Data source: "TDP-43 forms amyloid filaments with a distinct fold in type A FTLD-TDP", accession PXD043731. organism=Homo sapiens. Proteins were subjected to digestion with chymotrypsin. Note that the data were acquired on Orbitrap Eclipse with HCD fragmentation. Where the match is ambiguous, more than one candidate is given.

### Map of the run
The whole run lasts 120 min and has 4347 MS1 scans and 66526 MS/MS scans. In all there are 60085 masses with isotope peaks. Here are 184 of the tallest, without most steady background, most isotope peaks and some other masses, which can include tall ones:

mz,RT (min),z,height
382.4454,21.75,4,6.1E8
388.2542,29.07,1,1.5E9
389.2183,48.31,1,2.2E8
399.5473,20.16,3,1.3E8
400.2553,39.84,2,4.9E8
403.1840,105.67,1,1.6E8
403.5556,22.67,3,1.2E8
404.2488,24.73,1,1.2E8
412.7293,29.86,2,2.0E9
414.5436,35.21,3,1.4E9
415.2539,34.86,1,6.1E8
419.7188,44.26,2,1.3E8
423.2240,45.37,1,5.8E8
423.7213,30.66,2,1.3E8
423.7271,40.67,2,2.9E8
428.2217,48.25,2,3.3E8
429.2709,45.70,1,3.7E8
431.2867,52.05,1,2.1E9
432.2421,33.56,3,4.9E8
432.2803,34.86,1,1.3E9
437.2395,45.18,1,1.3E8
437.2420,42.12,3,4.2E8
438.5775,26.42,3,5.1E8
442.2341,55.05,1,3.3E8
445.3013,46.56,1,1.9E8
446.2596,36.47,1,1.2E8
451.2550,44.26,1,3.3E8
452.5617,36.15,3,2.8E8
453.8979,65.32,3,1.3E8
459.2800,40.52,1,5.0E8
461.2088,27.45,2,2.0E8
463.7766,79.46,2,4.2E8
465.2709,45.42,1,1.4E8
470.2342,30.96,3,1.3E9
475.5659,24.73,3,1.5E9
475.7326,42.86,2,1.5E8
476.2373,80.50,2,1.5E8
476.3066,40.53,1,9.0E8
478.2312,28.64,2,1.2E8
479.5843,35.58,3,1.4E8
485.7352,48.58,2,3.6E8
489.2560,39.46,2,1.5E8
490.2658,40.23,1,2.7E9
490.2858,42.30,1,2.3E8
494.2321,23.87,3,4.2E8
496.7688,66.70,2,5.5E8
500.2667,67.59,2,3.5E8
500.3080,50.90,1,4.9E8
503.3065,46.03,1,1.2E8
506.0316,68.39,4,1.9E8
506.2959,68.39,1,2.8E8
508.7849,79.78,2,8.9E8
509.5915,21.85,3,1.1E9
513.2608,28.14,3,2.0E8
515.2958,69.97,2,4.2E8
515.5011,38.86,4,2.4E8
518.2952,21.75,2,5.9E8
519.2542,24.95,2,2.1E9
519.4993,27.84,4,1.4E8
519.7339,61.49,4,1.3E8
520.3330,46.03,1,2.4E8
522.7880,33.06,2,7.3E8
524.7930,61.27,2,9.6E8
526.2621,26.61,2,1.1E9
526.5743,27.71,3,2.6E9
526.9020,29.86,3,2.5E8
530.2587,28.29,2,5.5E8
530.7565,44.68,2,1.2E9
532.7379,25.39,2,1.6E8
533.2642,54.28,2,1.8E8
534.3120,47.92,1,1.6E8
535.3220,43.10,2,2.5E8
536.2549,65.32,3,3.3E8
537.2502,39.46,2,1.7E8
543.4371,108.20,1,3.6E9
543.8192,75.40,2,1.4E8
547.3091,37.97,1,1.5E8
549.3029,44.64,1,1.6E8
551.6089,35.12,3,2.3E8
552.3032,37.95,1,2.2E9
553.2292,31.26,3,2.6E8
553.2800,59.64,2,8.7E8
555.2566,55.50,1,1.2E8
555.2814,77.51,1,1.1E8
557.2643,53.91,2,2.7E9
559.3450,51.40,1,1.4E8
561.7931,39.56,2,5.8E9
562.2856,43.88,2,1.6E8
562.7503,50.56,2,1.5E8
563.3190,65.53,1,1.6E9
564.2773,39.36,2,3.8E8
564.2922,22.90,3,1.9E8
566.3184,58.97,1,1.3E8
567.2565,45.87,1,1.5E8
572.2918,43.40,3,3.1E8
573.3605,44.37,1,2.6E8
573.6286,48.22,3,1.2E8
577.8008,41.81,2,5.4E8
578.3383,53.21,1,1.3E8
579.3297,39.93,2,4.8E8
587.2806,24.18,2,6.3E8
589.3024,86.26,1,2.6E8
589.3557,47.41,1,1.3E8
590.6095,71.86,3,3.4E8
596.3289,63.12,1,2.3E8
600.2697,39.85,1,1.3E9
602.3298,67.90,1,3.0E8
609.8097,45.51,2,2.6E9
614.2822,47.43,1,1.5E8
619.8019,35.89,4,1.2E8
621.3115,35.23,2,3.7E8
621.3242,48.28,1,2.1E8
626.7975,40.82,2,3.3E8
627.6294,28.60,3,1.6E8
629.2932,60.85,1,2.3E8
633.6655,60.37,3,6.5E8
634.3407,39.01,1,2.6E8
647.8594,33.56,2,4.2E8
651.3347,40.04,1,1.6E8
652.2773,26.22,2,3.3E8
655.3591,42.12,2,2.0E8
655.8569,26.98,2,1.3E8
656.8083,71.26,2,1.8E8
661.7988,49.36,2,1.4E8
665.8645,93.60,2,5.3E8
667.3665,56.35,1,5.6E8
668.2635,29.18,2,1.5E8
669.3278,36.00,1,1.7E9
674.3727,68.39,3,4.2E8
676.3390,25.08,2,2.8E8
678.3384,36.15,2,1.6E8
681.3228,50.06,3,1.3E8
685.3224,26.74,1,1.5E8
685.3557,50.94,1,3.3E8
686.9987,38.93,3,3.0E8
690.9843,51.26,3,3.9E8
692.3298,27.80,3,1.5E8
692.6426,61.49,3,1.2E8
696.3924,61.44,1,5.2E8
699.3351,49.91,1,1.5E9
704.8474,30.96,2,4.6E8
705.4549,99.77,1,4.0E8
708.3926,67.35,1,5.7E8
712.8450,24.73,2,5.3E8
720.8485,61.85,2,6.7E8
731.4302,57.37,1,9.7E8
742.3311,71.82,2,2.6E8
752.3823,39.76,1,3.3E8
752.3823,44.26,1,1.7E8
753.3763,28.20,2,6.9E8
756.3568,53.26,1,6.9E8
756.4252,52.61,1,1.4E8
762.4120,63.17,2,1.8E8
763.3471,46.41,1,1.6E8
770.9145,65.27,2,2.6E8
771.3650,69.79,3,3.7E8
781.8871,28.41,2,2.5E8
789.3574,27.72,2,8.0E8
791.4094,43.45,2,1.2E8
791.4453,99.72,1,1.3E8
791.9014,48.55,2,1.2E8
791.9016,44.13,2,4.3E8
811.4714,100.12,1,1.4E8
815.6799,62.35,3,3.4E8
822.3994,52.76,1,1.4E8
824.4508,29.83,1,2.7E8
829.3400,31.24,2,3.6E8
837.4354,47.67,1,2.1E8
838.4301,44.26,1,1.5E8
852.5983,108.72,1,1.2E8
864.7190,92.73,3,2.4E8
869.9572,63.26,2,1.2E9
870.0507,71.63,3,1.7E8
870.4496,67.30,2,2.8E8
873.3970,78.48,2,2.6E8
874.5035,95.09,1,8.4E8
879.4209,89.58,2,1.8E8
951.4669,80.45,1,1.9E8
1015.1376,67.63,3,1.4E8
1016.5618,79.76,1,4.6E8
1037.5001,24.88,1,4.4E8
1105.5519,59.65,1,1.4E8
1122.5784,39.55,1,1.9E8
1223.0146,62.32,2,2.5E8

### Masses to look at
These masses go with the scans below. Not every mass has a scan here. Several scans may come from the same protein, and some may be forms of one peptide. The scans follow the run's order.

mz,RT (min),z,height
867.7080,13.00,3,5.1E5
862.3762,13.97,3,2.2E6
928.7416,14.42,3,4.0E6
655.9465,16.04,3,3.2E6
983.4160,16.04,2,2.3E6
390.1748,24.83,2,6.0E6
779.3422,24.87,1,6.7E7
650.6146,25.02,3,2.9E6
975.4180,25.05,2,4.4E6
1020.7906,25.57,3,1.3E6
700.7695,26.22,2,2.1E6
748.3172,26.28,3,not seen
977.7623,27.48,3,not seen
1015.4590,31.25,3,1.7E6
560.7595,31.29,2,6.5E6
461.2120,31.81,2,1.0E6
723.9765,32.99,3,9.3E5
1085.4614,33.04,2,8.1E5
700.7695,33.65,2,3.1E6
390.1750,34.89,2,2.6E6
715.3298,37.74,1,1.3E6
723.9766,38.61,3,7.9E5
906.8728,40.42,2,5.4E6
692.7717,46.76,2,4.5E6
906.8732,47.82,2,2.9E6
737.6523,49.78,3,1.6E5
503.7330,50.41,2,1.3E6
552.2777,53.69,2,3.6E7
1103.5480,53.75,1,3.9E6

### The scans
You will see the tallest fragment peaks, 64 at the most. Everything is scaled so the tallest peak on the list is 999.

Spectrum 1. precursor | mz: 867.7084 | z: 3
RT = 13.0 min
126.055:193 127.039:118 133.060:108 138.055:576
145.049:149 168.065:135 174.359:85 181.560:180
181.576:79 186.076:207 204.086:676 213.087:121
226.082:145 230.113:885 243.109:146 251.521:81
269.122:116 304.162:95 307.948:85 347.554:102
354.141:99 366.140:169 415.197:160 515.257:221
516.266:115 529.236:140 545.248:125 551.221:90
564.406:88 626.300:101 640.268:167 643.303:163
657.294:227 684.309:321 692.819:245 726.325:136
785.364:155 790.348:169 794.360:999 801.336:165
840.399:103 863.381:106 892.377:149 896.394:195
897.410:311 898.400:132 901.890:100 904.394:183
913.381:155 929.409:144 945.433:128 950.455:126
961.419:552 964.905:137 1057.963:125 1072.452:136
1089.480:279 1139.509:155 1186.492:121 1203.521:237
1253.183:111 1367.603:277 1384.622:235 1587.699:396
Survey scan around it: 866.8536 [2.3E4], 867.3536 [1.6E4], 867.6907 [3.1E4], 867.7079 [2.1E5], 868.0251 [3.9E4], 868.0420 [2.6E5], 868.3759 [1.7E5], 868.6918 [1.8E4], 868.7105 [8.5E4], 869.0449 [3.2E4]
Best match: ASQQNQSGPSGNNQNQGNM[Oxidation]QREPN, probability 99%
Ion assignments: 230.113 y2, 961.419 y8, 897.410 y8-CH4SO, 1089.480 y9, 1203.521 y10, 657.294 b6, 515.257 y4, 904.394 y7, 790.348 y6, 640.268 b6-NH3, 801.336 b8, 643.303 y5, 415.197 b4, 892.377 y16-NH3^2, 929.409 y17^2, 529.236 b5, 1072.452 y9-NH3, 726.325 b7-H2O, 898.400 b9, 545.248 y9^2, 213.087 y2-NH3, 1186.492 b22^2, 269.122 b3-H2O, 133.060 y1, 840.399 y7-CH4SO, 626.300 y5-NH3

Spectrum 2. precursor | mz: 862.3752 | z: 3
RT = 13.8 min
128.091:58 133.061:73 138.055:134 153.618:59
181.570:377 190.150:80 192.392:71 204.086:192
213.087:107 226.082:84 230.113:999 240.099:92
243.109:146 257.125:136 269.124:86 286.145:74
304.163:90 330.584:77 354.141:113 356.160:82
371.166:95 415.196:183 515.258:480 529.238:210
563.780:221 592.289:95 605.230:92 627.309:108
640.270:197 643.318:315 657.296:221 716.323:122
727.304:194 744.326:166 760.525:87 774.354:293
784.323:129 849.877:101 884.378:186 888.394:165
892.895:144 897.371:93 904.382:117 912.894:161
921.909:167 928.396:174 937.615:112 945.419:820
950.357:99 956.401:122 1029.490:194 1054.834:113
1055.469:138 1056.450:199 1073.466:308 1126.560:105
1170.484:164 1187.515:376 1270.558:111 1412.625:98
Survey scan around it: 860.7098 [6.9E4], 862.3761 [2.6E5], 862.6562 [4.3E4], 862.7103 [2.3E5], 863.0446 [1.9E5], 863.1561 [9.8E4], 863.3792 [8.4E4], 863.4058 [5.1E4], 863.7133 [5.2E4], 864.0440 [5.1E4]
Against scan 1, this peptide measures about 16.00 Da lighter. Recurring here: that scan's b4, b5, b6, y1, y2, y4 and y5. Shifted by that mass: that scan's y6 to 774.354, y7 to 888.394, y8 to 945.419, y9 to 1073.466, y10 to 1187.515.
Best match: ASQQNQSGPSGNNQNQGNMQREPN, probability 99%
Ion assignments: 230.113 y2, 945.419 y8, 515.258 y4, 1187.515 y10, 643.318 y5, 1073.466 y9, 774.354 y6, 657.296 b6, 529.238 b5, 1056.450 y9-NH3, 640.270 b6-NH3, 727.304 b7-NH3, 884.378 y16-NH3^2, 415.196 b4, 928.396 y8-NH3, 744.326 b7, 888.394 y7, 1170.484 y10-NH3, 912.894 y17-NH3^2, 243.109 internal QN, 892.895 y16^2, 1055.469 y9-H2O, 257.125 internal QQ, 784.323 b8-NH3, 956.401 y18-NH3^2, 1270.558 b13, 213.087 y2-NH3, 1412.625 y12-NH3, 371.166 internal QQN, 269.124 b3-H2O, 356.160 internal PSGN, 133.061 y1

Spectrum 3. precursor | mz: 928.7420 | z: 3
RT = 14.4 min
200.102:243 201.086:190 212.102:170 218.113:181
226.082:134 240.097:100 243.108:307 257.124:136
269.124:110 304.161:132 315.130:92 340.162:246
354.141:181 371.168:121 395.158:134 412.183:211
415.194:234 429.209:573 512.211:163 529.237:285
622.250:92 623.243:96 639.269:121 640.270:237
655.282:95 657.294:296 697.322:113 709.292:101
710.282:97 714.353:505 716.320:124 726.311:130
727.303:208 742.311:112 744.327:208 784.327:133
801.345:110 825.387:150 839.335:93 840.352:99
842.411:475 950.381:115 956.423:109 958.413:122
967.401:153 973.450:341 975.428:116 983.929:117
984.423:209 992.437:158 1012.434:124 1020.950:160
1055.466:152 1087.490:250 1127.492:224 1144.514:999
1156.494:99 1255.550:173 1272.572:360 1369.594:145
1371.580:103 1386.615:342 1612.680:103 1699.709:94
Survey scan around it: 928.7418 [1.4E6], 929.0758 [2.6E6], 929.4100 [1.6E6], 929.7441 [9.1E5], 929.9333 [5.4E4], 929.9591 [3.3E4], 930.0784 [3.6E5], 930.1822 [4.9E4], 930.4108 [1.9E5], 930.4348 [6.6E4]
Relative to scan 2, this peptide measures about 199.10 Da heavier. Recurring here: that scan's b4, b5, b6 and b7. Shifted by that mass: that scan's y2 to 429.209 (y4 here), y4 to 714.353 (y6 here), y5 to 842.411 (y7 here), y6 to 973.450 (y8 here), y7 to 1087.490 (y9 here).
Best match: ASQQNQSGPSGNNQNQGNMQREPNQA, probability 99%
Ion assignments: 1144.514 y10, 429.209 y4, 714.353 y6, 842.411 y7, 1272.572 y11, 1386.615 y12, 973.450 y8, 243.108 internal QN, 657.294 b6, 529.237 b5, 1087.490 y9, 340.162 internal PNQ, 200.102 y2-H2O, 640.270 b6-NH3, 415.194 b4, 1127.492 y10-NH3, 412.183 y4-NH3, 984.423 y18-NH3^2 13C, 744.327 b7, 727.303 b7-NH3, 201.086 y2-NH3, 218.113 y2, 1255.550 y11-NH3, 212.102 internal PN, 512.211 b5-NH3, 1020.950 y19^2, 992.437 y18^2, 1055.466 y20-H2O^2, 825.387 y7-NH3, 1369.594 y12-NH3, 257.124 internal QQ, 784.327 b8-NH3, 726.311 b7-H2O, 1012.434 y19-NH3^2, 371.168 internal QQN, 983.929 y18-NH3^2, 697.322 y6-NH3, 269.124 b3-H2O, 801.345 b8, 956.423 y8-NH3, 1156.494 b12, 315.130 y3-NH3

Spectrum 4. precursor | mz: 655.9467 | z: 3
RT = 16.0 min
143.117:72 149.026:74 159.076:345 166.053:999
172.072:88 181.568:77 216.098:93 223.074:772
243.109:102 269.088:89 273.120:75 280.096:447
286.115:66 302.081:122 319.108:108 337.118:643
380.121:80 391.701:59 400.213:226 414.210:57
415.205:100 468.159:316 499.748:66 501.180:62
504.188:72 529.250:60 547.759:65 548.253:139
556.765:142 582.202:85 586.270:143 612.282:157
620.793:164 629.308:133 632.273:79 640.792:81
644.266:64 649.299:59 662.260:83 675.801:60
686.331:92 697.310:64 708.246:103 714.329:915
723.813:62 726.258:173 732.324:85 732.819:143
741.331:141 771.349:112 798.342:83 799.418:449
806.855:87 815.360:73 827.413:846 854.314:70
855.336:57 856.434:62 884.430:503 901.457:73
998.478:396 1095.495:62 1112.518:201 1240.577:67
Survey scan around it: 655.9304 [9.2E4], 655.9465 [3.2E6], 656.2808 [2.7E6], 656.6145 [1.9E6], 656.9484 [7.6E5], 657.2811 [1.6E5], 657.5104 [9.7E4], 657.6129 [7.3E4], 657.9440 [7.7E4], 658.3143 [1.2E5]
Best match: GNSRGGGAGLGNNQGSNMGGGM[Oxidation], probability 99%
Ion assignments: 166.053 y1, 714.329 b9, 827.413 b10, 223.074 y2, 337.118 y4, 884.430 b11, 799.418 a10, 280.096 y3, 998.478 b12, 159.076 y2-CH4SO, 468.159 y5, 1112.518 b13, 726.258 y8, 620.793 b14^2, 612.282 b14-NH3^2, 586.270 b7, 556.765 b13^2, 741.331 b17-NH3^2, 548.253 b13-NH3^2, 319.108 y4-H2O, 708.246 y8-H2O, 243.109 internal NQ, 415.205 b4, 216.098 y3-CH4SO, 686.331 a9, 172.072 b2, 806.855 b18-NH3^2, 582.202 y6, 662.260 y8-CH4SO, 640.792 b15-NH3^2, 273.120 y4-CH4SO, 815.360 b18^2, 854.314 y9, 1240.577 b14, 286.115 internal GNN, 499.748 b12^2, 547.759 b13-H2O^2, 1095.495 b13-NH3, 856.434 a11, 529.250 b6, 649.299 b15^2, 414.210 b10^2

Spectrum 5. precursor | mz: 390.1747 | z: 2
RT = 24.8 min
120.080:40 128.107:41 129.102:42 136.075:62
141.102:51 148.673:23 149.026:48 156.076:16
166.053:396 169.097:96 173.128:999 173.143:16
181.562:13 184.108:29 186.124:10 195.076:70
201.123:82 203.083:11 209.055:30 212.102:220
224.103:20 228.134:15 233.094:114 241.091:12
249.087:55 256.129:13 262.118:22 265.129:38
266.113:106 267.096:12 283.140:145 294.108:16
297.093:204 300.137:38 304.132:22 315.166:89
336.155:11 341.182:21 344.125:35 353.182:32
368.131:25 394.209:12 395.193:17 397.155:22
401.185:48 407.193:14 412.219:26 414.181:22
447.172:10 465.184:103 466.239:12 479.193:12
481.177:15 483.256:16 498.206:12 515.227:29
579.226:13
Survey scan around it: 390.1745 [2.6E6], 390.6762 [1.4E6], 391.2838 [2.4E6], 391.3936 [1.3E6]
Best match: SINPAMM[Oxidation], probability 98%
Ion assignments: 173.128 a2, 166.053 y1, 212.102 internal NP, 297.093 y2, 283.140 internal NPA, 233.094 y2-CH4SO, 465.184 y4, 169.097 internal PA, 315.166 b3, 201.123 b2, 141.102 internal PA-CO, 401.185 y4-CH4SO, 300.137 internal PAM, 515.227 y5-CH4SO, 184.108 internal NP-CO, 412.219 b4, 368.131 y3, 414.181 internal NPAM, 304.132 y3-CH4SO, 395.193 b4-NH3, 483.256 b5, 228.134 internal IN, 579.226 y5, 394.209 b4-H2O, 203.083 internal AM, 447.172 y4-H2O

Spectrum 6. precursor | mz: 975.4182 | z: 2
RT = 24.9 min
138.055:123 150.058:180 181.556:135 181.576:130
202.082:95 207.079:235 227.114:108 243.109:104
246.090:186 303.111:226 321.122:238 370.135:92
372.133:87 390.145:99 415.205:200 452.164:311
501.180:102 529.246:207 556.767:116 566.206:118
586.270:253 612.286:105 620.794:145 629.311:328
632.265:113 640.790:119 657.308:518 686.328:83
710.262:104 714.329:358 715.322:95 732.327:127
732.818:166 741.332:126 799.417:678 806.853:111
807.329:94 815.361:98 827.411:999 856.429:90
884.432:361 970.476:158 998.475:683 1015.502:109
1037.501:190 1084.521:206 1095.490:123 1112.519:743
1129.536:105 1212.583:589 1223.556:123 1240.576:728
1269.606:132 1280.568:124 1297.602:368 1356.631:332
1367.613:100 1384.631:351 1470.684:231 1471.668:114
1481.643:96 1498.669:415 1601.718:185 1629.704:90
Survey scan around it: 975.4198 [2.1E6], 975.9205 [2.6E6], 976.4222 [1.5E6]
Relative to scan 4, this peptide measures about 16.00 Da lighter. Shared peaks include that scan's b10, b11, b12, b13, b13^2, b14, b14^2 and b18^2. Shifted by that mass: that scan's y1 to 150.058, y2 to 207.079, y4 to 321.122, y5 to 452.164, y6 to 566.206.
Best match: GNSRGGGAGLGNNQGSNMGGGM, probability 99%
Ion assignments: 827.411 b10, 1112.519 b13, 1240.576 b14, 998.475 b12, 799.417 a10, 1212.583 a14, 657.308 b8, 1498.669 b17, 1297.602 b15, 884.432 b11, 714.329 b9, 1384.631 b16, 1356.631 a16, 629.311 a8, 452.164 y5, 586.270 b7, 321.122 y4, 207.079 y2, 1470.684 a17, 303.111 y4-H2O, 529.246 b6, 1084.521 a13, 415.205 b4, 246.090 y3-H2O, 1601.718 a18, 150.058 y1, 970.476 a12, 620.794 b14^2, 1269.606 a15, 741.332 b17-NH3^2, 1280.568 b15-NH3, 1223.556 b14-NH3, 1095.490 b13-NH3, 640.790 b15-NH3^2, 566.206 y6, 556.767 b13^2, 806.853 b18-NH3^2, 612.286 b14-NH3^2, 710.262 y8, 243.109 internal NQ, 1367.613 b16-NH3, 390.145 internal GSNM, 815.361 b18^2, 1481.643 b17-NH3, 202.082 internal NS, 1629.704 b18, 686.328 a9

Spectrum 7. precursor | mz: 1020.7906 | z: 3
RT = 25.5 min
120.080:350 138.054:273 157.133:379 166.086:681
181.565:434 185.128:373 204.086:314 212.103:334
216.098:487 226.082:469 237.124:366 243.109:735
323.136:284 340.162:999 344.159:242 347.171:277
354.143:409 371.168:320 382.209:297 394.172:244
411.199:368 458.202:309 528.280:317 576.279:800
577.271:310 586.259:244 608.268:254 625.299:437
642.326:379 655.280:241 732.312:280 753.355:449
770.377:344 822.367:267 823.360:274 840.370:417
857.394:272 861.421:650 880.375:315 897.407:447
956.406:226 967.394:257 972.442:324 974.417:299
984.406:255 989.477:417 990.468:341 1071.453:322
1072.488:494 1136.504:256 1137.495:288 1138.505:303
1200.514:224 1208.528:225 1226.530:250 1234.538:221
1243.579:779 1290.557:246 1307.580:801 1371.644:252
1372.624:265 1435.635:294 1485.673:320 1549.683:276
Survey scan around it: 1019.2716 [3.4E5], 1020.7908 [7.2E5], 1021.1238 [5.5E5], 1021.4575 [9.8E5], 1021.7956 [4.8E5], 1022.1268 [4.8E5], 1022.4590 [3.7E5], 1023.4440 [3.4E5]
Best match: LASQQNQSGPSGNNQNQGNM[Oxidation]QREPNQAF, probability 99%
Ion assignments: 340.162 internal PNQ, 1307.580 y11, 576.279 y5, 1243.579 y11-CH4SO, 243.109 internal QN, 166.086 y1, 861.421 y7, 216.098 internal SQ, 753.355 b7-NH3, 897.407 b9-NH3, 625.299 b6-NH3, 989.477 y8, 157.133 a2, 642.326 b6, 185.128 b2, 411.199 internal PNQA, 237.124 y2, 120.080 imm. F, 770.377 b7, 212.103 internal PN, 972.442 y8-NH3, 371.168 internal QQN, 1485.673 y13-CH4SO, 528.280 b5, 458.202 internal SQQN, 1138.505 b12-NH3, 382.209 b4-H2O, 1435.635 y12, 1137.495 y21-NH3^2, 347.171 y3-H2O, 1549.683 y13, 1136.504 y9, 1371.644 y12-CH4SO, 1290.557 y11-NH3, 344.159 internal SQQ, 1234.538 b23-NH3^2

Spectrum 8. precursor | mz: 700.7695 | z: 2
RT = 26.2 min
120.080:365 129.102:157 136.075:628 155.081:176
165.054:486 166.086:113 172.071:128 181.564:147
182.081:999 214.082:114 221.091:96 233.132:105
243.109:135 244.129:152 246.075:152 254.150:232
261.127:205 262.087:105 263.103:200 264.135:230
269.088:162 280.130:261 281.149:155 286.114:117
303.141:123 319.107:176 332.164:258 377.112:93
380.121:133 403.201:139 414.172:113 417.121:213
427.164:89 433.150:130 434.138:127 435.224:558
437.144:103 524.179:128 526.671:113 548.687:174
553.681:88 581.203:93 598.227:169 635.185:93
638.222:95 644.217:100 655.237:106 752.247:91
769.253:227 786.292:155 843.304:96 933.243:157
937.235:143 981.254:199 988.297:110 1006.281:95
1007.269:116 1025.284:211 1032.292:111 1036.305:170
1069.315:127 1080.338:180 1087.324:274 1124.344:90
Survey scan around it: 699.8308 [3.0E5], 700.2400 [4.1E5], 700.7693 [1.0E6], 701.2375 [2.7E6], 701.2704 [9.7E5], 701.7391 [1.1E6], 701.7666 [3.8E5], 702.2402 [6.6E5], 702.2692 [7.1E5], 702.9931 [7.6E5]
Best match: GNNQGSNMGGGM[Oxidation]NF, probability 99%
Ion assignments: 120.080 imm. F, 280.130 y2, 263.103 y2-NH3, 598.227 y6, 269.088 b3-NH3, 524.179 y5-NH3, 172.071 b2, 286.114 b3, 166.086 y1, 414.172 b4, 655.237 b7-NH3, 843.304 y8, 581.203 y6-NH3, 427.164 y3

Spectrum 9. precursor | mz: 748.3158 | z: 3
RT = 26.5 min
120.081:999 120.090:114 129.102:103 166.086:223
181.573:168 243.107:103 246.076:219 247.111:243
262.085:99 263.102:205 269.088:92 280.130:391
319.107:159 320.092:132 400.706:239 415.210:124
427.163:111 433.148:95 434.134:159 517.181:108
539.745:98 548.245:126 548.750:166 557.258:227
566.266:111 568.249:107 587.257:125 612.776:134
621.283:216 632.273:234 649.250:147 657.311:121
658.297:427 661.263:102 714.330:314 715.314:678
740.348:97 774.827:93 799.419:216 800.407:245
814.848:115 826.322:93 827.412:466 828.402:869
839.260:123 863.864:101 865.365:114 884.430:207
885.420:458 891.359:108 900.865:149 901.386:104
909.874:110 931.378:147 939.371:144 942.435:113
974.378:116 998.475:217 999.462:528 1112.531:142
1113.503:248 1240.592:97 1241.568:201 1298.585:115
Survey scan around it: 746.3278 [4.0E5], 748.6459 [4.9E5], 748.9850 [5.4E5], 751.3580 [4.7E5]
Relative to scan 4, this peptide measures about 277.11 Da heavier. The peaks in common include that scan's b4, b9, b10, b11, b12, b13 and b14.
Best match: GNSRGGGAGLGNNQGSNM[Oxidation]GGGM[Oxidation]NF, probability 90%
Ion assignments: 120.081 imm. F, 827.412 b10, 280.130 y2, 714.330 b9, 166.086 y1, 998.475 b12, 799.419 a10, 884.430 b11, 263.102 y2-NH3, 548.750 b13-NH3^2 13C, 319.107 internal NM[Oxidation]G, 1112.531 b13, 548.245 b13-NH3^2, 415.210 b4, 657.311 b8, 814.848 b18-NH3^2, 427.163 y3, 568.249 b7-H2O, 243.107 internal GGGA, 262.085 internal M[Oxidation]GG, 1240.592 b14

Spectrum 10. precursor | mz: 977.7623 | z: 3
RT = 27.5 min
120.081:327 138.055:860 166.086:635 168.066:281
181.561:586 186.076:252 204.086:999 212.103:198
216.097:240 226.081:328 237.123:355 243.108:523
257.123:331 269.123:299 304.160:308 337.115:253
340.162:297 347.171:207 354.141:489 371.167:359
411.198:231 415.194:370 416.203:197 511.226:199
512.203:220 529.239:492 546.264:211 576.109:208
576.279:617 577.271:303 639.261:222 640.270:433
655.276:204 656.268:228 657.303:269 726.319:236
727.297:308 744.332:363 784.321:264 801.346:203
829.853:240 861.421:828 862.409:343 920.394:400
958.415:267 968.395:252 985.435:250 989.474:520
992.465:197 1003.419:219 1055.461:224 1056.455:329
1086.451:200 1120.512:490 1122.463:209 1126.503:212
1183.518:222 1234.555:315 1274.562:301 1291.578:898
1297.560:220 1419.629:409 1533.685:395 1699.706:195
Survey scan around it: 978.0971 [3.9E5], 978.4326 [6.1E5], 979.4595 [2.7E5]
Against scan 3, this peptide measures about 147.06 Da heavier. The peaks in common include scan 3's b4, b5, b6, b7 and b8. Moved by the same mass: scan 3's y4 to 576.279 (y5 here), y6 to 861.421 (y7 here), y7 to 989.474 (y8 here), y8 to 1120.512 (y9 here), y9 to 1234.555 (y10 here).
Best match: ASQQNQSGPSGNNQNQGNMQREPNQAF, probability 99%
Ion assignments: 1291.578 y11, 861.421 y7, 166.086 y1, 576.279 y5, 243.108 internal QN, 989.474 y8, 529.239 b5, 1120.512 y9, 640.270 b6-NH3, 1419.629 y12, 1533.685 y13, 415.194 b4, 744.332 b7, 371.167 internal QQN, 237.123 y2, 257.123 internal QQ, 120.081 imm. F, 1234.555 y10, 727.297 b7-NH3, 1274.562 y11-NH3, 269.123 b3-H2O, 340.162 internal PNQ, 657.303 b6, 784.321 b8-NH3, 968.395 b10-NH3, 985.435 b10, 216.097 internal SQ, 726.319 b7-H2O, 411.198 internal PNQA, 512.203 b5-NH3, 347.171 y3-H2O, 801.346 b8, 511.226 b5-H2O, 212.103 internal PN

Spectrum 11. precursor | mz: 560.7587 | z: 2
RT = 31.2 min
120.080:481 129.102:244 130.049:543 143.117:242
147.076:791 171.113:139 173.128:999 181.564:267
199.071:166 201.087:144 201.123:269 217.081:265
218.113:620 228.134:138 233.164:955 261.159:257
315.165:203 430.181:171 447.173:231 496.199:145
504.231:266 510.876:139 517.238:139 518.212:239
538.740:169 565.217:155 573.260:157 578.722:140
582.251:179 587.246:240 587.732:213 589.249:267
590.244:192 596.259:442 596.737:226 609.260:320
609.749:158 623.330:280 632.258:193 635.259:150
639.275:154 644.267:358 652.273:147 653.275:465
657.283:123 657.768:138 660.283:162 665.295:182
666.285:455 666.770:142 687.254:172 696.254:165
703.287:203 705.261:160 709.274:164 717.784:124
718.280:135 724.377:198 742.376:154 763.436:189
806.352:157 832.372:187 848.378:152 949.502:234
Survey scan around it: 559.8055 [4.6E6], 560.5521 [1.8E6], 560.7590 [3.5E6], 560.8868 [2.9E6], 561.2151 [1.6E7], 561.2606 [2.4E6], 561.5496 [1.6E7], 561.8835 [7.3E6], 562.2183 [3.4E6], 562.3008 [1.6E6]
Best match: SINPAMM[Oxidation]AAAQ, probability 45%; SINPAM[Oxidation]MAAAQ, probability 45%; SINP[Oxidation]AMMAAAQ, probability 5%
Localization is not certain.
Ion assignments for the leading candidate: 173.128 a2, 147.076 y1, 218.113 y2, 130.049 y1-NH3, 201.123 b2, 589.249 internal PAMM[Oxidation]AA, 518.212 internal PAMM[Oxidation]A, 447.173 internal PAMM[Oxidation], 315.165 b3, 832.372 b8, 806.352 y8, 201.087 y2-NH3

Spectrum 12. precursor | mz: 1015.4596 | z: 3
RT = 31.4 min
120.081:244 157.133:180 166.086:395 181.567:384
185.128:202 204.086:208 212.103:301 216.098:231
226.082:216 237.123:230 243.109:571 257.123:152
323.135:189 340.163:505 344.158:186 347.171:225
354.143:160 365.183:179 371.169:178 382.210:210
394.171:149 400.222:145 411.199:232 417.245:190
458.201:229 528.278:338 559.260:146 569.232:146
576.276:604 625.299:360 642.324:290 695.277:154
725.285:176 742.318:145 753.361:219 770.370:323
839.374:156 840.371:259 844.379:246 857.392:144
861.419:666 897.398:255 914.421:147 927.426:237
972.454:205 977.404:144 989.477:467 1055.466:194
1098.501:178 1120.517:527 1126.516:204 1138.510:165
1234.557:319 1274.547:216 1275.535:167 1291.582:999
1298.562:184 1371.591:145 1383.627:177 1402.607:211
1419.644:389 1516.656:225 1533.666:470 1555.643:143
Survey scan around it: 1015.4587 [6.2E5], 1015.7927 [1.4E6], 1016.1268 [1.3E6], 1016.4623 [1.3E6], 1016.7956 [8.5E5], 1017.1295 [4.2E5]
Against scan 7, this peptide measures about 15.99 Da lighter. Shared peaks include scan 7's b5, b6, b7, y1, y2, y5, y7 and y8. Moved by the same mass: that scan's y9 to 1120.517, y11 to 1291.582, y12 to 1419.644, y13 to 1533.666.
Best match: LASQQNQSGPSGNNQNQGNMQREPNQAF, probability 99%
Ion assignments: 1291.582 y11, 861.419 y7, 576.276 y5, 243.109 internal QN, 1120.517 y9, 340.163 internal PNQ, 1533.666 y13, 989.477 y8, 166.086 y1, 1419.644 y12, 625.299 b6-NH3, 528.278 b5, 770.370 b7, 1234.557 y10, 212.103 internal PN, 642.324 b6, 840.371 b8-NH3, 897.398 b9-NH3, 844.379 y7-NH3, 120.081 imm. F, 411.199 internal PNQA, 216.098 internal SQ, 237.123 y2, 458.201 internal SQQN, 347.171 y3-H2O, 1516.656 y13-NH3, 753.361 b7-NH3, 1274.547 y11-NH3, 1402.607 y12-NH3, 382.210 b4-H2O, 972.454 y8-NH3, 185.128 b2, 344.158 internal SQQ, 157.133 a2, 365.183 y3, 1098.501 b11, 371.169 internal QQN, 1383.627 b14, 1138.510 b12-NH3, 257.123 internal QQ, 914.421 b9, 559.260 y5-NH3, 400.222 b4

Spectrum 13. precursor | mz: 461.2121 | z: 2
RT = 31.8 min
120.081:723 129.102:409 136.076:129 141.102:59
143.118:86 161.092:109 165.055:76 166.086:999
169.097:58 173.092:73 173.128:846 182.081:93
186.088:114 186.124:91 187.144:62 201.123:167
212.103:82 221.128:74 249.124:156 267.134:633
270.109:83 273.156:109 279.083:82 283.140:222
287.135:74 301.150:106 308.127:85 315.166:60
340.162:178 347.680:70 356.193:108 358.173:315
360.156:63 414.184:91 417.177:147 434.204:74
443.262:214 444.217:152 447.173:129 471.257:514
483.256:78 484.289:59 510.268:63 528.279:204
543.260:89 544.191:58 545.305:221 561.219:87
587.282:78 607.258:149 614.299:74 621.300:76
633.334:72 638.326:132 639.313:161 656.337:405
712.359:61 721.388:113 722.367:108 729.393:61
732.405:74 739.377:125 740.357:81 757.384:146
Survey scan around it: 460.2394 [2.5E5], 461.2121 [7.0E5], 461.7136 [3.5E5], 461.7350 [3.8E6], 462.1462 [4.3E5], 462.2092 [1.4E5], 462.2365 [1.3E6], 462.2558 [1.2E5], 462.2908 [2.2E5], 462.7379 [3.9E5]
Compared with scan 5, the neutral mass is about 142.07 Da heavier. The peaks in common include that scan's b2, b3 and b5. Moved by the same mass: that scan's y1 to 308.127 (y3 here), y4 to 607.258 (y6 here).
Best match: SINPAMM[Oxidation]AA, probability 80%; something unlisted, probability 20%
Ion assignments: 173.128 a2, 201.123 b2, 607.258 y6, 161.092 y2, 543.260 y6-CH4SO, 308.127 y3, 483.256 b5, 614.299 b6, 315.166 b3

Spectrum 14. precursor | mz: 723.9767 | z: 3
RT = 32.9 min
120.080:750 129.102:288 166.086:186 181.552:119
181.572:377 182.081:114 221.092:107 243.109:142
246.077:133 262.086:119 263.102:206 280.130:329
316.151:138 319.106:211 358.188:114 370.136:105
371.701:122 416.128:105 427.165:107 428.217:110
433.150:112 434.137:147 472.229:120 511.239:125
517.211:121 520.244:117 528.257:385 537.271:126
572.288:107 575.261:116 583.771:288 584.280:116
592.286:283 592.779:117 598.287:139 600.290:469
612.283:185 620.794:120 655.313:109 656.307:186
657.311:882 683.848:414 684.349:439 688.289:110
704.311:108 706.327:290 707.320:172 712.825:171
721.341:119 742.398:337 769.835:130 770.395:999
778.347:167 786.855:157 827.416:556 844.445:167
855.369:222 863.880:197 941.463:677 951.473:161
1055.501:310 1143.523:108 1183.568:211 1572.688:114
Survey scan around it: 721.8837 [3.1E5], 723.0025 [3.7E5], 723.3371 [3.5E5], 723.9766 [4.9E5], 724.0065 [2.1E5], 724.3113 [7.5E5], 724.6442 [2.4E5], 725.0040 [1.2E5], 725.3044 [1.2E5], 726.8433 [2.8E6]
Against scan 9, the neutral mass is about 73.02 Da lighter. The peaks in common include scan 9's y1, y2 and y3.
Best match: NSRGGGAGLGNNQGSNMGGGM[Oxidation]NF, probability 95%
Ion assignments: 770.395 b9, 657.311 b8, 120.080 imm. F, 941.463 b11, 827.416 b10, 600.290 b7, 528.257 b12^2, 742.398 a9, 280.130 y2, 1055.501 b12, 583.771 b13-NH3^2, 592.286 b13^2, 1183.568 b13, 263.102 y2-NH3, 863.880 b20-NH3^2, 166.086 y1, 612.283 b14-NH3^2, 712.825 b16-NH3^2, 778.347 b17-NH3^2, 786.855 b17^2, 243.109 internal NQ, 511.239 b6-H2O, 620.794 b14^2, 472.229 b5, 262.086 internal M[Oxidation]N, 721.341 b16^2, 358.188 b3, 1572.688 b17, 655.313 b15-H2O^2, 427.165 y3

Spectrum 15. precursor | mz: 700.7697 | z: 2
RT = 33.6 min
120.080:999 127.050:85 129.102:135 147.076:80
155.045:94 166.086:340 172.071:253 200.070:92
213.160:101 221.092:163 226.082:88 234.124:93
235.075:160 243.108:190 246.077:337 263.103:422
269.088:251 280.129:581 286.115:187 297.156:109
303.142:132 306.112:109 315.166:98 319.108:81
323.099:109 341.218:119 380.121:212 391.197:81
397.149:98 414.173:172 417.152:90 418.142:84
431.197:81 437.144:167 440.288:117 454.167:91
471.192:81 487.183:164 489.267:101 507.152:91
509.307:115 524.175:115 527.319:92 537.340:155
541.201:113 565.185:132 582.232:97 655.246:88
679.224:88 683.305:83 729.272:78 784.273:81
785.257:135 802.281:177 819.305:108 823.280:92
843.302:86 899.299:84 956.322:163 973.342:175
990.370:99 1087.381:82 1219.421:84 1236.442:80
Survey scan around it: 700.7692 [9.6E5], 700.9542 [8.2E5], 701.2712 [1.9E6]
Same precursor as scan 8, but 7 min later. A modification may sit on another residue here, which would move the fragments between the two sites. The peaks in common include that scan's b2, b3, b4, y1 and y2.
Best match: GNNQGSNM[Oxidation]GGGMNF, probability 98%
Ion assignments: 120.080 imm. F, 280.129 y2, 263.103 y2-NH3, 166.086 y1, 172.071 b2, 269.088 b3-NH3, 243.108 internal NQ, 286.115 b3, 802.281 b8-NH3, 973.342 b11-NH3, 414.173 b4, 541.201 b6-NH3, 819.305 b8, 990.370 b11, 397.149 b4-NH3, 582.232 y6, 155.045 b2-NH3, 454.167 b5-NH3, 655.246 b7-NH3, 319.108 internal NM[Oxidation]G, 471.192 b5, 729.272 y7

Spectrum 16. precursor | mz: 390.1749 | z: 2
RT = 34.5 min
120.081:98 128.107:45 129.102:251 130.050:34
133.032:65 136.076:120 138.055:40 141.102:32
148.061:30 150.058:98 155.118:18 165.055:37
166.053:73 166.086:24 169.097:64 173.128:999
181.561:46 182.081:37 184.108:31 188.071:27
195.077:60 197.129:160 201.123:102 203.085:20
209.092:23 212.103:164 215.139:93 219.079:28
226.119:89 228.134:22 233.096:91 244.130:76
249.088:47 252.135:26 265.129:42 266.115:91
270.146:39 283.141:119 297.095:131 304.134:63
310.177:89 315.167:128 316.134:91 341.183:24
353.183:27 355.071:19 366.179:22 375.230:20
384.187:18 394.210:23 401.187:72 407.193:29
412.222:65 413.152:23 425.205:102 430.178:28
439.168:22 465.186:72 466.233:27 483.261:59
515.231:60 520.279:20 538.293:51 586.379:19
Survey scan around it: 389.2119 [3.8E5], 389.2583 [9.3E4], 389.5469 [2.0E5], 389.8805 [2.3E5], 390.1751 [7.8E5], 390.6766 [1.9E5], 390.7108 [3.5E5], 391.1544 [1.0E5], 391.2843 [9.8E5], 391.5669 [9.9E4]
The same precursor as scan 5, but 10 min later. The peaks in common include scan 5's b2, b3, b4, b5, y1, y2 and y4.
Best match: SINPAMM[Oxidation], probability 65%; SINPAM[Oxidation]M, probability 35%
Localization is not certain.
Ion assignments for the leading candidate: 173.128 a2, 297.095 y2, 315.167 b3, 283.141 internal NPA, 201.123 b2, 233.096 y2-CH4SO, 166.053 y1, 401.187 y4-CH4SO, 465.186 y4, 412.222 b4, 304.134 y3-CH4SO, 515.231 y5-CH4SO, 483.261 b5, 466.233 b5-NH3, 394.210 b4-H2O

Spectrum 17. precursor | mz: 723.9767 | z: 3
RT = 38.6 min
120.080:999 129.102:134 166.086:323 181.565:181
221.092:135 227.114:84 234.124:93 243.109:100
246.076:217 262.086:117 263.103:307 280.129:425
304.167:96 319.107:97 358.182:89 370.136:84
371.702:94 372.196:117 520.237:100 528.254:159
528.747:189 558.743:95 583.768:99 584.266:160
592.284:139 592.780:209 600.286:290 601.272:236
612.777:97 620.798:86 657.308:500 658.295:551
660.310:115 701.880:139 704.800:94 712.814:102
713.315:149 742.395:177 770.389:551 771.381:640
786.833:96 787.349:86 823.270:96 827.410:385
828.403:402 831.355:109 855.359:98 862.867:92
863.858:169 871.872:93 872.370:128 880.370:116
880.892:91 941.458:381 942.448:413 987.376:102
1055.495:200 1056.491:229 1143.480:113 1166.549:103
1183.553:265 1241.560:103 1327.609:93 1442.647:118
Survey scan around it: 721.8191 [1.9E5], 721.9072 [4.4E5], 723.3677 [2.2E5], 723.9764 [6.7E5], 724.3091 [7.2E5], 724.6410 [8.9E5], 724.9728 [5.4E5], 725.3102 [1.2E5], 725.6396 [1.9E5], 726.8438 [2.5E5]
The same precursor as scan 14, but 6 min later. A modification may sit on another residue here, which would move the fragments between the two sites. Shared peaks include that scan's b11, b12, b12^2, b13, b13^2, b14^2, y1 and y2.
Best match: NSRGGGAGLGNNQGSNM[Oxidation]GGGMNF, probability 55%; NSRGGGAGLGNNQGSNMGGGM[Oxidation]NF, probability 40%
Localization is not certain.
Ion assignments for the leading candidate: 120.080 imm. F, 770.389 b9, 657.308 b8, 280.129 y2, 827.410 b10, 941.458 b11, 166.086 y1, 263.103 y2-NH3, 600.286 b7, 1183.553 b13, 1056.491 b12 13C, 1055.495 b12, 742.395 a9, 528.254 b12^2, 713.315 b16-NH3^2 13C, 592.284 b13^2, 872.370 b20-NH3^2 13C, 262.086 internal NM[Oxidation], 880.370 b20^2, 1166.549 b13-NH3, 987.376 y10, 712.814 b16-NH3^2, 243.109 internal NQ, 583.768 b13-NH3^2, 319.107 internal NM[Oxidation]G, 871.872 b20-NH3^2, 1327.609 b15, 358.182 b3, 620.798 b14^2

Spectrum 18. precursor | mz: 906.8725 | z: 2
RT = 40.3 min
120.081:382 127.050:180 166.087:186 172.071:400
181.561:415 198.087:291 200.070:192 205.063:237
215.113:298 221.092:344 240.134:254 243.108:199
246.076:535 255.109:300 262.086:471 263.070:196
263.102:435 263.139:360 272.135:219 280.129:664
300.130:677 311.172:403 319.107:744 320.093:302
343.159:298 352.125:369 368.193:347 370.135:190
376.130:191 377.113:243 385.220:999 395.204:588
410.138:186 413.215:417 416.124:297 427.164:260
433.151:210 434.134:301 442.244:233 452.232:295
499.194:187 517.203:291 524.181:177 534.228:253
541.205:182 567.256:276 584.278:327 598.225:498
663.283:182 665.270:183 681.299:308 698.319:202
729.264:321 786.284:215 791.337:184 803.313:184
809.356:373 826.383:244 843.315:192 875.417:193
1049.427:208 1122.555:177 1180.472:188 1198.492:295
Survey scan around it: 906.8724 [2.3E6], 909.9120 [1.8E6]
Compared with scan 14, this peptide measures about 357.18 Da lighter. The peaks in common include scan 14's y1, y2 and y3. Shifted by that mass: that scan's b7 to 243.108 (b4 here), b8 to 300.130 (b5 here), b9 to 413.215 (b6 here), b11 to 584.278 (b8 here), b12 to 698.319 (b9 here).
Best match: GGGAGLGNNQGSNMGGGM[Oxidation]NF, probability 99%
Ion assignments: 385.220 a6, 319.107 internal GM[Oxidation]N, 300.130 b5, 280.129 y2, 395.204 b6-H2O, 598.225 y6, 262.086 internal M[Oxidation]N, 263.102 y2-NH3, 413.215 b6, 172.071 b3, 120.081 imm. F, 809.356 b10-NH3, 584.278 b8, 729.264 y7, 681.299 b9-NH3, 215.113 a4, 452.232 b7-H2O, 1198.492 b14-NH3, 567.256 b8-NH3, 427.164 y3, 534.228 y6-CH4SO, 826.383 b10, 205.063 internal GM[Oxidation], 272.135 a5, 698.319 b9, 243.108 b4, 843.315 y8, 376.130 internal GGM[Oxidation]N, 410.138 y3-NH3, 166.087 y1, 665.270 y7-CH4SO, 541.205 y5, 524.181 y5-NH3

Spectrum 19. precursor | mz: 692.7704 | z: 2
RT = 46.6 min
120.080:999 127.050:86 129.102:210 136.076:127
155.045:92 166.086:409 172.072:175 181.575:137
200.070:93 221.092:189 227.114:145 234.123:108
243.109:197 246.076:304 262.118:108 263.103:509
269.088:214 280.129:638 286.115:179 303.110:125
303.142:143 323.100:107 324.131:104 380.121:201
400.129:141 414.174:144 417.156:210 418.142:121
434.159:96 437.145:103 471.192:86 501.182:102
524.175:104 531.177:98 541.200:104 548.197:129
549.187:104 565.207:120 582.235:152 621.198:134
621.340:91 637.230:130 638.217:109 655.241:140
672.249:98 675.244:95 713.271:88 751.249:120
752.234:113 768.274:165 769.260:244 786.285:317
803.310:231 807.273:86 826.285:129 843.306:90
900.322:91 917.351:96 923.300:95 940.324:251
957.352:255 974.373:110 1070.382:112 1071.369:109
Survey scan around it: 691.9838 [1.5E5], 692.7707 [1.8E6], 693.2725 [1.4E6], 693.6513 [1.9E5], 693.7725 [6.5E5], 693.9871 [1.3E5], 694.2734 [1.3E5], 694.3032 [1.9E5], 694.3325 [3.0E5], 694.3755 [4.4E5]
Relative to scan 8, this peptide measures about 16.00 Da lighter. The peaks in common include that scan's b2, b3, b4, y1 and y2. Shifted by that mass: that scan's y6 to 582.235.
Best match: GNNQGSNMGGGMNF, probability 99%
Ion assignments: 120.080 imm. F, 280.129 y2, 263.103 y2-NH3, 166.086 y1, 786.285 b8-NH3, 957.352 b11-NH3, 803.310 b8, 269.088 b3-NH3, 243.109 internal NQ, 286.115 b3, 172.072 b2, 582.235 y6, 414.174 b4, 655.241 b7-NH3, 303.110 internal NMG, 565.207 y6-NH3, 974.373 b11, 262.118 y2-H2O, 541.200 b6-NH3, 917.351 b10, 155.045 b2-NH3, 900.322 b10-NH3, 843.306 b9-NH3, 713.271 y7, 471.192 b5

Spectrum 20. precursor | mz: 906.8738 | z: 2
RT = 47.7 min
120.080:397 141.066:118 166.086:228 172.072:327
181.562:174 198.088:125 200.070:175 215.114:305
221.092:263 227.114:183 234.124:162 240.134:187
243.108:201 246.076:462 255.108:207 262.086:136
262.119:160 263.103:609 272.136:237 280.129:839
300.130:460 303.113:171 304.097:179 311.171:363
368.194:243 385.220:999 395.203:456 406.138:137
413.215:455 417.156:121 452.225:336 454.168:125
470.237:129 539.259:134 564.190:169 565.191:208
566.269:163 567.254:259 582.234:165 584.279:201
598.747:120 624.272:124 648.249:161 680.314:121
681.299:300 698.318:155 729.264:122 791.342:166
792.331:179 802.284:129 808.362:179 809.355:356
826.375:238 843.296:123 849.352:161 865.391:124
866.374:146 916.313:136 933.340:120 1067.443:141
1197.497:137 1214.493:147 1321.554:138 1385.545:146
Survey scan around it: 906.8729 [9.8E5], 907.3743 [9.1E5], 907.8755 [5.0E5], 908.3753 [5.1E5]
Same precursor as scan 18, but 7 min later. A modification may sit on another residue here, which would move the fragments between the two sites. The peaks in common include scan 18's b5, b6, b8, b9, b10, y1, y2 and y7.
Best match: GGGAGLGNNQGSNM[Oxidation]GGGMNF, probability 98%
Ion assignments: 385.220 a6, 280.129 y2, 263.103 y2-NH3, 300.130 b5, 395.203 b6-H2O, 413.215 b6, 120.080 imm. F, 809.355 b10-NH3, 452.225 b7-H2O, 172.072 b3, 215.114 a4, 681.299 b9-NH3, 567.254 b8-NH3, 826.375 b10, 272.136 a5, 166.086 y1, 243.108 b4, 584.279 b8, 808.362 b10-H2O, 303.113 internal GMN, 582.234 y6, 566.269 b8-H2O, 262.119 y2-H2O, 698.318 b9, 1214.493 b14-NH3, 866.374 b11-NH3, 1385.545 b17-NH3, 1067.443 b13-NH3, 406.138 internal GSNM[Oxidation], 262.086 internal NM[Oxidation], 470.237 b7, 865.391 b11-H2O, 729.264 y7, 680.314 b9-H2O

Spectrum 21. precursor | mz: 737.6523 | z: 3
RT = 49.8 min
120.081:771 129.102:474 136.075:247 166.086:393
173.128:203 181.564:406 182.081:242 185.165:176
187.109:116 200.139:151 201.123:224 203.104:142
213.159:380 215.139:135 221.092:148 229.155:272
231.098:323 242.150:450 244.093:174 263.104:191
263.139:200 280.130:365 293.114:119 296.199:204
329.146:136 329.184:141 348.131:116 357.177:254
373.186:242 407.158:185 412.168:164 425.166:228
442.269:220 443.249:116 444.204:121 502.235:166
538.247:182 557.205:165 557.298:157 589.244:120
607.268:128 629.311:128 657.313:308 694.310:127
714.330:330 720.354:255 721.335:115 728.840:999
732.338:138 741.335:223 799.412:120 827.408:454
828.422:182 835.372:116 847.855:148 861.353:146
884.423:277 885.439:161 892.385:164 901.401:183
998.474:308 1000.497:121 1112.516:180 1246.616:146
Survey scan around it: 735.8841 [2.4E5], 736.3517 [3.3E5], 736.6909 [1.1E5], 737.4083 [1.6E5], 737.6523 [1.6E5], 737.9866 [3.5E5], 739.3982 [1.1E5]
Compared with scan 9, the neutral mass is about 31.99 Da lighter. The peaks in common include that scan's b8, b9, b10, b11, b12, b13, y1 and y2.
Best match: GNSRGGGAGLGNNQGSNMGGGMNF, probability 90%
Ion assignments: 120.081 imm. F, 827.408 b10, 242.150 internal AGL, 166.086 y1, 280.130 y2, 714.330 b9, 998.474 b12, 657.313 b8, 884.423 b11, 741.335 b17-NH3^2, 263.104 y2-NH3, 1112.516 b13, 892.385 b21-NH3^2, 629.311 a8, 799.412 a10, 835.372 b19-NH3^2

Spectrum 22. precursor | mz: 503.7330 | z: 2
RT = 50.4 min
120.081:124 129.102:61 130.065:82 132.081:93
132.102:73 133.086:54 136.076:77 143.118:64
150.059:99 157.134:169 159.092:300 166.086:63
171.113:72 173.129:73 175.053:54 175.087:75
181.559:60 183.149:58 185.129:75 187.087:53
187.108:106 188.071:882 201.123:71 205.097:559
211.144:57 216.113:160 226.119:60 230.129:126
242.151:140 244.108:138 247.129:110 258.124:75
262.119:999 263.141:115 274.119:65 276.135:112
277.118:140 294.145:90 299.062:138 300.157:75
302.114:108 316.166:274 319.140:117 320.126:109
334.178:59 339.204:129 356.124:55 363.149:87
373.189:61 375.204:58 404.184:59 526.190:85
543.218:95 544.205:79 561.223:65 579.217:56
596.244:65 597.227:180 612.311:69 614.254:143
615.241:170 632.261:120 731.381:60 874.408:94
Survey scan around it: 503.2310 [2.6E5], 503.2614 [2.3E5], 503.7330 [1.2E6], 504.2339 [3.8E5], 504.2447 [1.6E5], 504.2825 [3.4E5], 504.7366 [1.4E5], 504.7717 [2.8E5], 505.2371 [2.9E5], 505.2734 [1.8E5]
Best match: SGSNSGAAIGW, probability 90%
Ion assignments: 262.119 y2, 205.097 y1, 159.092 imm. W, 615.241 b8-NH3, 614.254 b8-H2O, 242.151 internal AIG, 244.108 y2-H2O, 632.261 b8, 543.218 b7-H2O, 544.205 b7-NH3, 561.223 b7, 375.204 y3, 187.087 y1-H2O

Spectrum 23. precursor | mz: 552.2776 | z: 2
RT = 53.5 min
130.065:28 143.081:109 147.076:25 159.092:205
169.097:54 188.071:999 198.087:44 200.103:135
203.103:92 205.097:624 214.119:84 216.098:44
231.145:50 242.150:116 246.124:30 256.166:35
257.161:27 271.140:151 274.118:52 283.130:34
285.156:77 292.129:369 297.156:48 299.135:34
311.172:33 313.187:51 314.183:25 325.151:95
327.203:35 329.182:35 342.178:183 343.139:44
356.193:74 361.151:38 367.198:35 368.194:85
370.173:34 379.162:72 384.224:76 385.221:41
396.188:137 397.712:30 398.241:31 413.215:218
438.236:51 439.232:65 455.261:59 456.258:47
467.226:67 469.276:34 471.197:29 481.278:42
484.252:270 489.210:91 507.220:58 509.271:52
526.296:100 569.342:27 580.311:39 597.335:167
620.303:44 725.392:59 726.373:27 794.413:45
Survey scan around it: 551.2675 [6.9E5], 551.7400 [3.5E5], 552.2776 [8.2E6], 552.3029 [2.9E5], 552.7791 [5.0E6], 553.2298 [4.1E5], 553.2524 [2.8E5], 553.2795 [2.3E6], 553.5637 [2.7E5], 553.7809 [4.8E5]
Best match: AAAQAALQSSW, probability 99%
Ion assignments: 205.097 y1, 292.129 y2, 484.252 b6, 413.215 b5, 159.092 imm. W, 342.178 b4, 597.335 b7, 271.140 internal AAQ, 396.188 b5-NH3, 200.103 internal AQ, 242.150 internal LQ, 143.081 b2, 325.151 b4-NH3, 489.210 y4-H2O, 214.119 b3, 384.224 internal QAAL, 379.162 y3, 467.226 b6-NH3, 725.392 b8, 507.220 y4, 274.118 y2-H2O, 313.187 internal ALQ, 456.258 a6, 794.413 b9-H2O, 216.098 internal QS, 198.087 internal QS-H2O, 620.303 y5, 385.221 a5, 580.311 b7-NH3, 361.151 y3-H2O, 329.182 internal LQS, 256.166 internal AAL, 311.172 internal LQS-H2O, 569.342 a7, 314.183 a4

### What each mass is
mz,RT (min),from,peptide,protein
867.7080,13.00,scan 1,ASQQNQSGPSGNNQNQGNM[Oxidation]QREPN,TARDBP
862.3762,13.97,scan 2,ASQQNQSGPSGNNQNQGNMQREPN,TARDBP
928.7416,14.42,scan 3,ASQQNQSGPSGNNQNQGNMQREPNQA,TARDBP
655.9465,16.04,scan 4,GNSRGGGAGLGNNQGSNMGGGM[Oxidation],TARDBP
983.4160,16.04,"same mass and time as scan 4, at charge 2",GNSRGGGAGLGNNQGSNMGGGM[Oxidation],TARDBP
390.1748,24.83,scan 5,SINPAMM[Oxidation],TARDBP
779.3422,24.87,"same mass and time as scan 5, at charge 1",SINPAMM[Oxidation],TARDBP
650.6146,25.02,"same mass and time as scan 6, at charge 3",GNSRGGGAGLGNNQGSNMGGGM,TARDBP
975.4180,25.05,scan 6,GNSRGGGAGLGNNQGSNMGGGM,TARDBP
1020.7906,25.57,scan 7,LASQQNQSGPSGNNQNQGNM[Oxidation]QREPNQAF,TARDBP
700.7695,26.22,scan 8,GNNQGSNMGGGM[Oxidation]NF,TARDBP
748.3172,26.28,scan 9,GNSRGGGAGLGNNQGSNM[Oxidation]GGGM[Oxidation]NF,TARDBP
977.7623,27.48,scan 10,ASQQNQSGPSGNNQNQGNMQREPNQAF,TARDBP
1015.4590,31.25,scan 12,LASQQNQSGPSGNNQNQGNMQREPNQAF,TARDBP
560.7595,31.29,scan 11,SINPAMM[Oxidation]AAAQ (site uncertain),TARDBP
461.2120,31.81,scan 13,SINPAMM[Oxidation]AA (uncertain),"TARDBP, if the peptide is right"
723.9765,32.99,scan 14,NSRGGGAGLGNNQGSNMGGGM[Oxidation]NF,TARDBP
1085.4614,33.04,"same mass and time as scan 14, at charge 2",NSRGGGAGLGNNQGSNMGGGM[Oxidation]NF,TARDBP
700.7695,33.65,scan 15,GNNQGSNM[Oxidation]GGGMNF,TARDBP
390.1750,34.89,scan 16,SINPAMM[Oxidation] (site uncertain),TARDBP
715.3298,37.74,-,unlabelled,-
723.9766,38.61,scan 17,NSRGGGAGLGNNQGSNM[Oxidation]GGGMNF (site uncertain),TARDBP
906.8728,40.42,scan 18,GGGAGLGNNQGSNMGGGM[Oxidation]NF,TARDBP
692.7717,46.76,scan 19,GNNQGSNMGGGMNF,TARDBP
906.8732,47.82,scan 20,GGGAGLGNNQGSNM[Oxidation]GGGMNF,TARDBP
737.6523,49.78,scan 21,GNSRGGGAGLGNNQGSNMGGGMNF,TARDBP
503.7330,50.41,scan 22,SGSNSGAAIGW,TARDBP
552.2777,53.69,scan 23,AAAQAALQSSW,TARDBP
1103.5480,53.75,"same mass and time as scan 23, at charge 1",AAAQAALQSSW,TARDBP

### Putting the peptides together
- Scans 1, 2, 3, 4, 5, 6, 7, 8, 9, 10, 11, 12, 14, 15, 16, 17, 18, 19, 20, 21, 22 and 23: 13 peptides of TAR DNA-binding protein 43 (TARDBP, Q13148). These scans cover residues 290-313, 317-334, 340-367 and 375-385 of its 414 residues. Scan 13 may belong here too.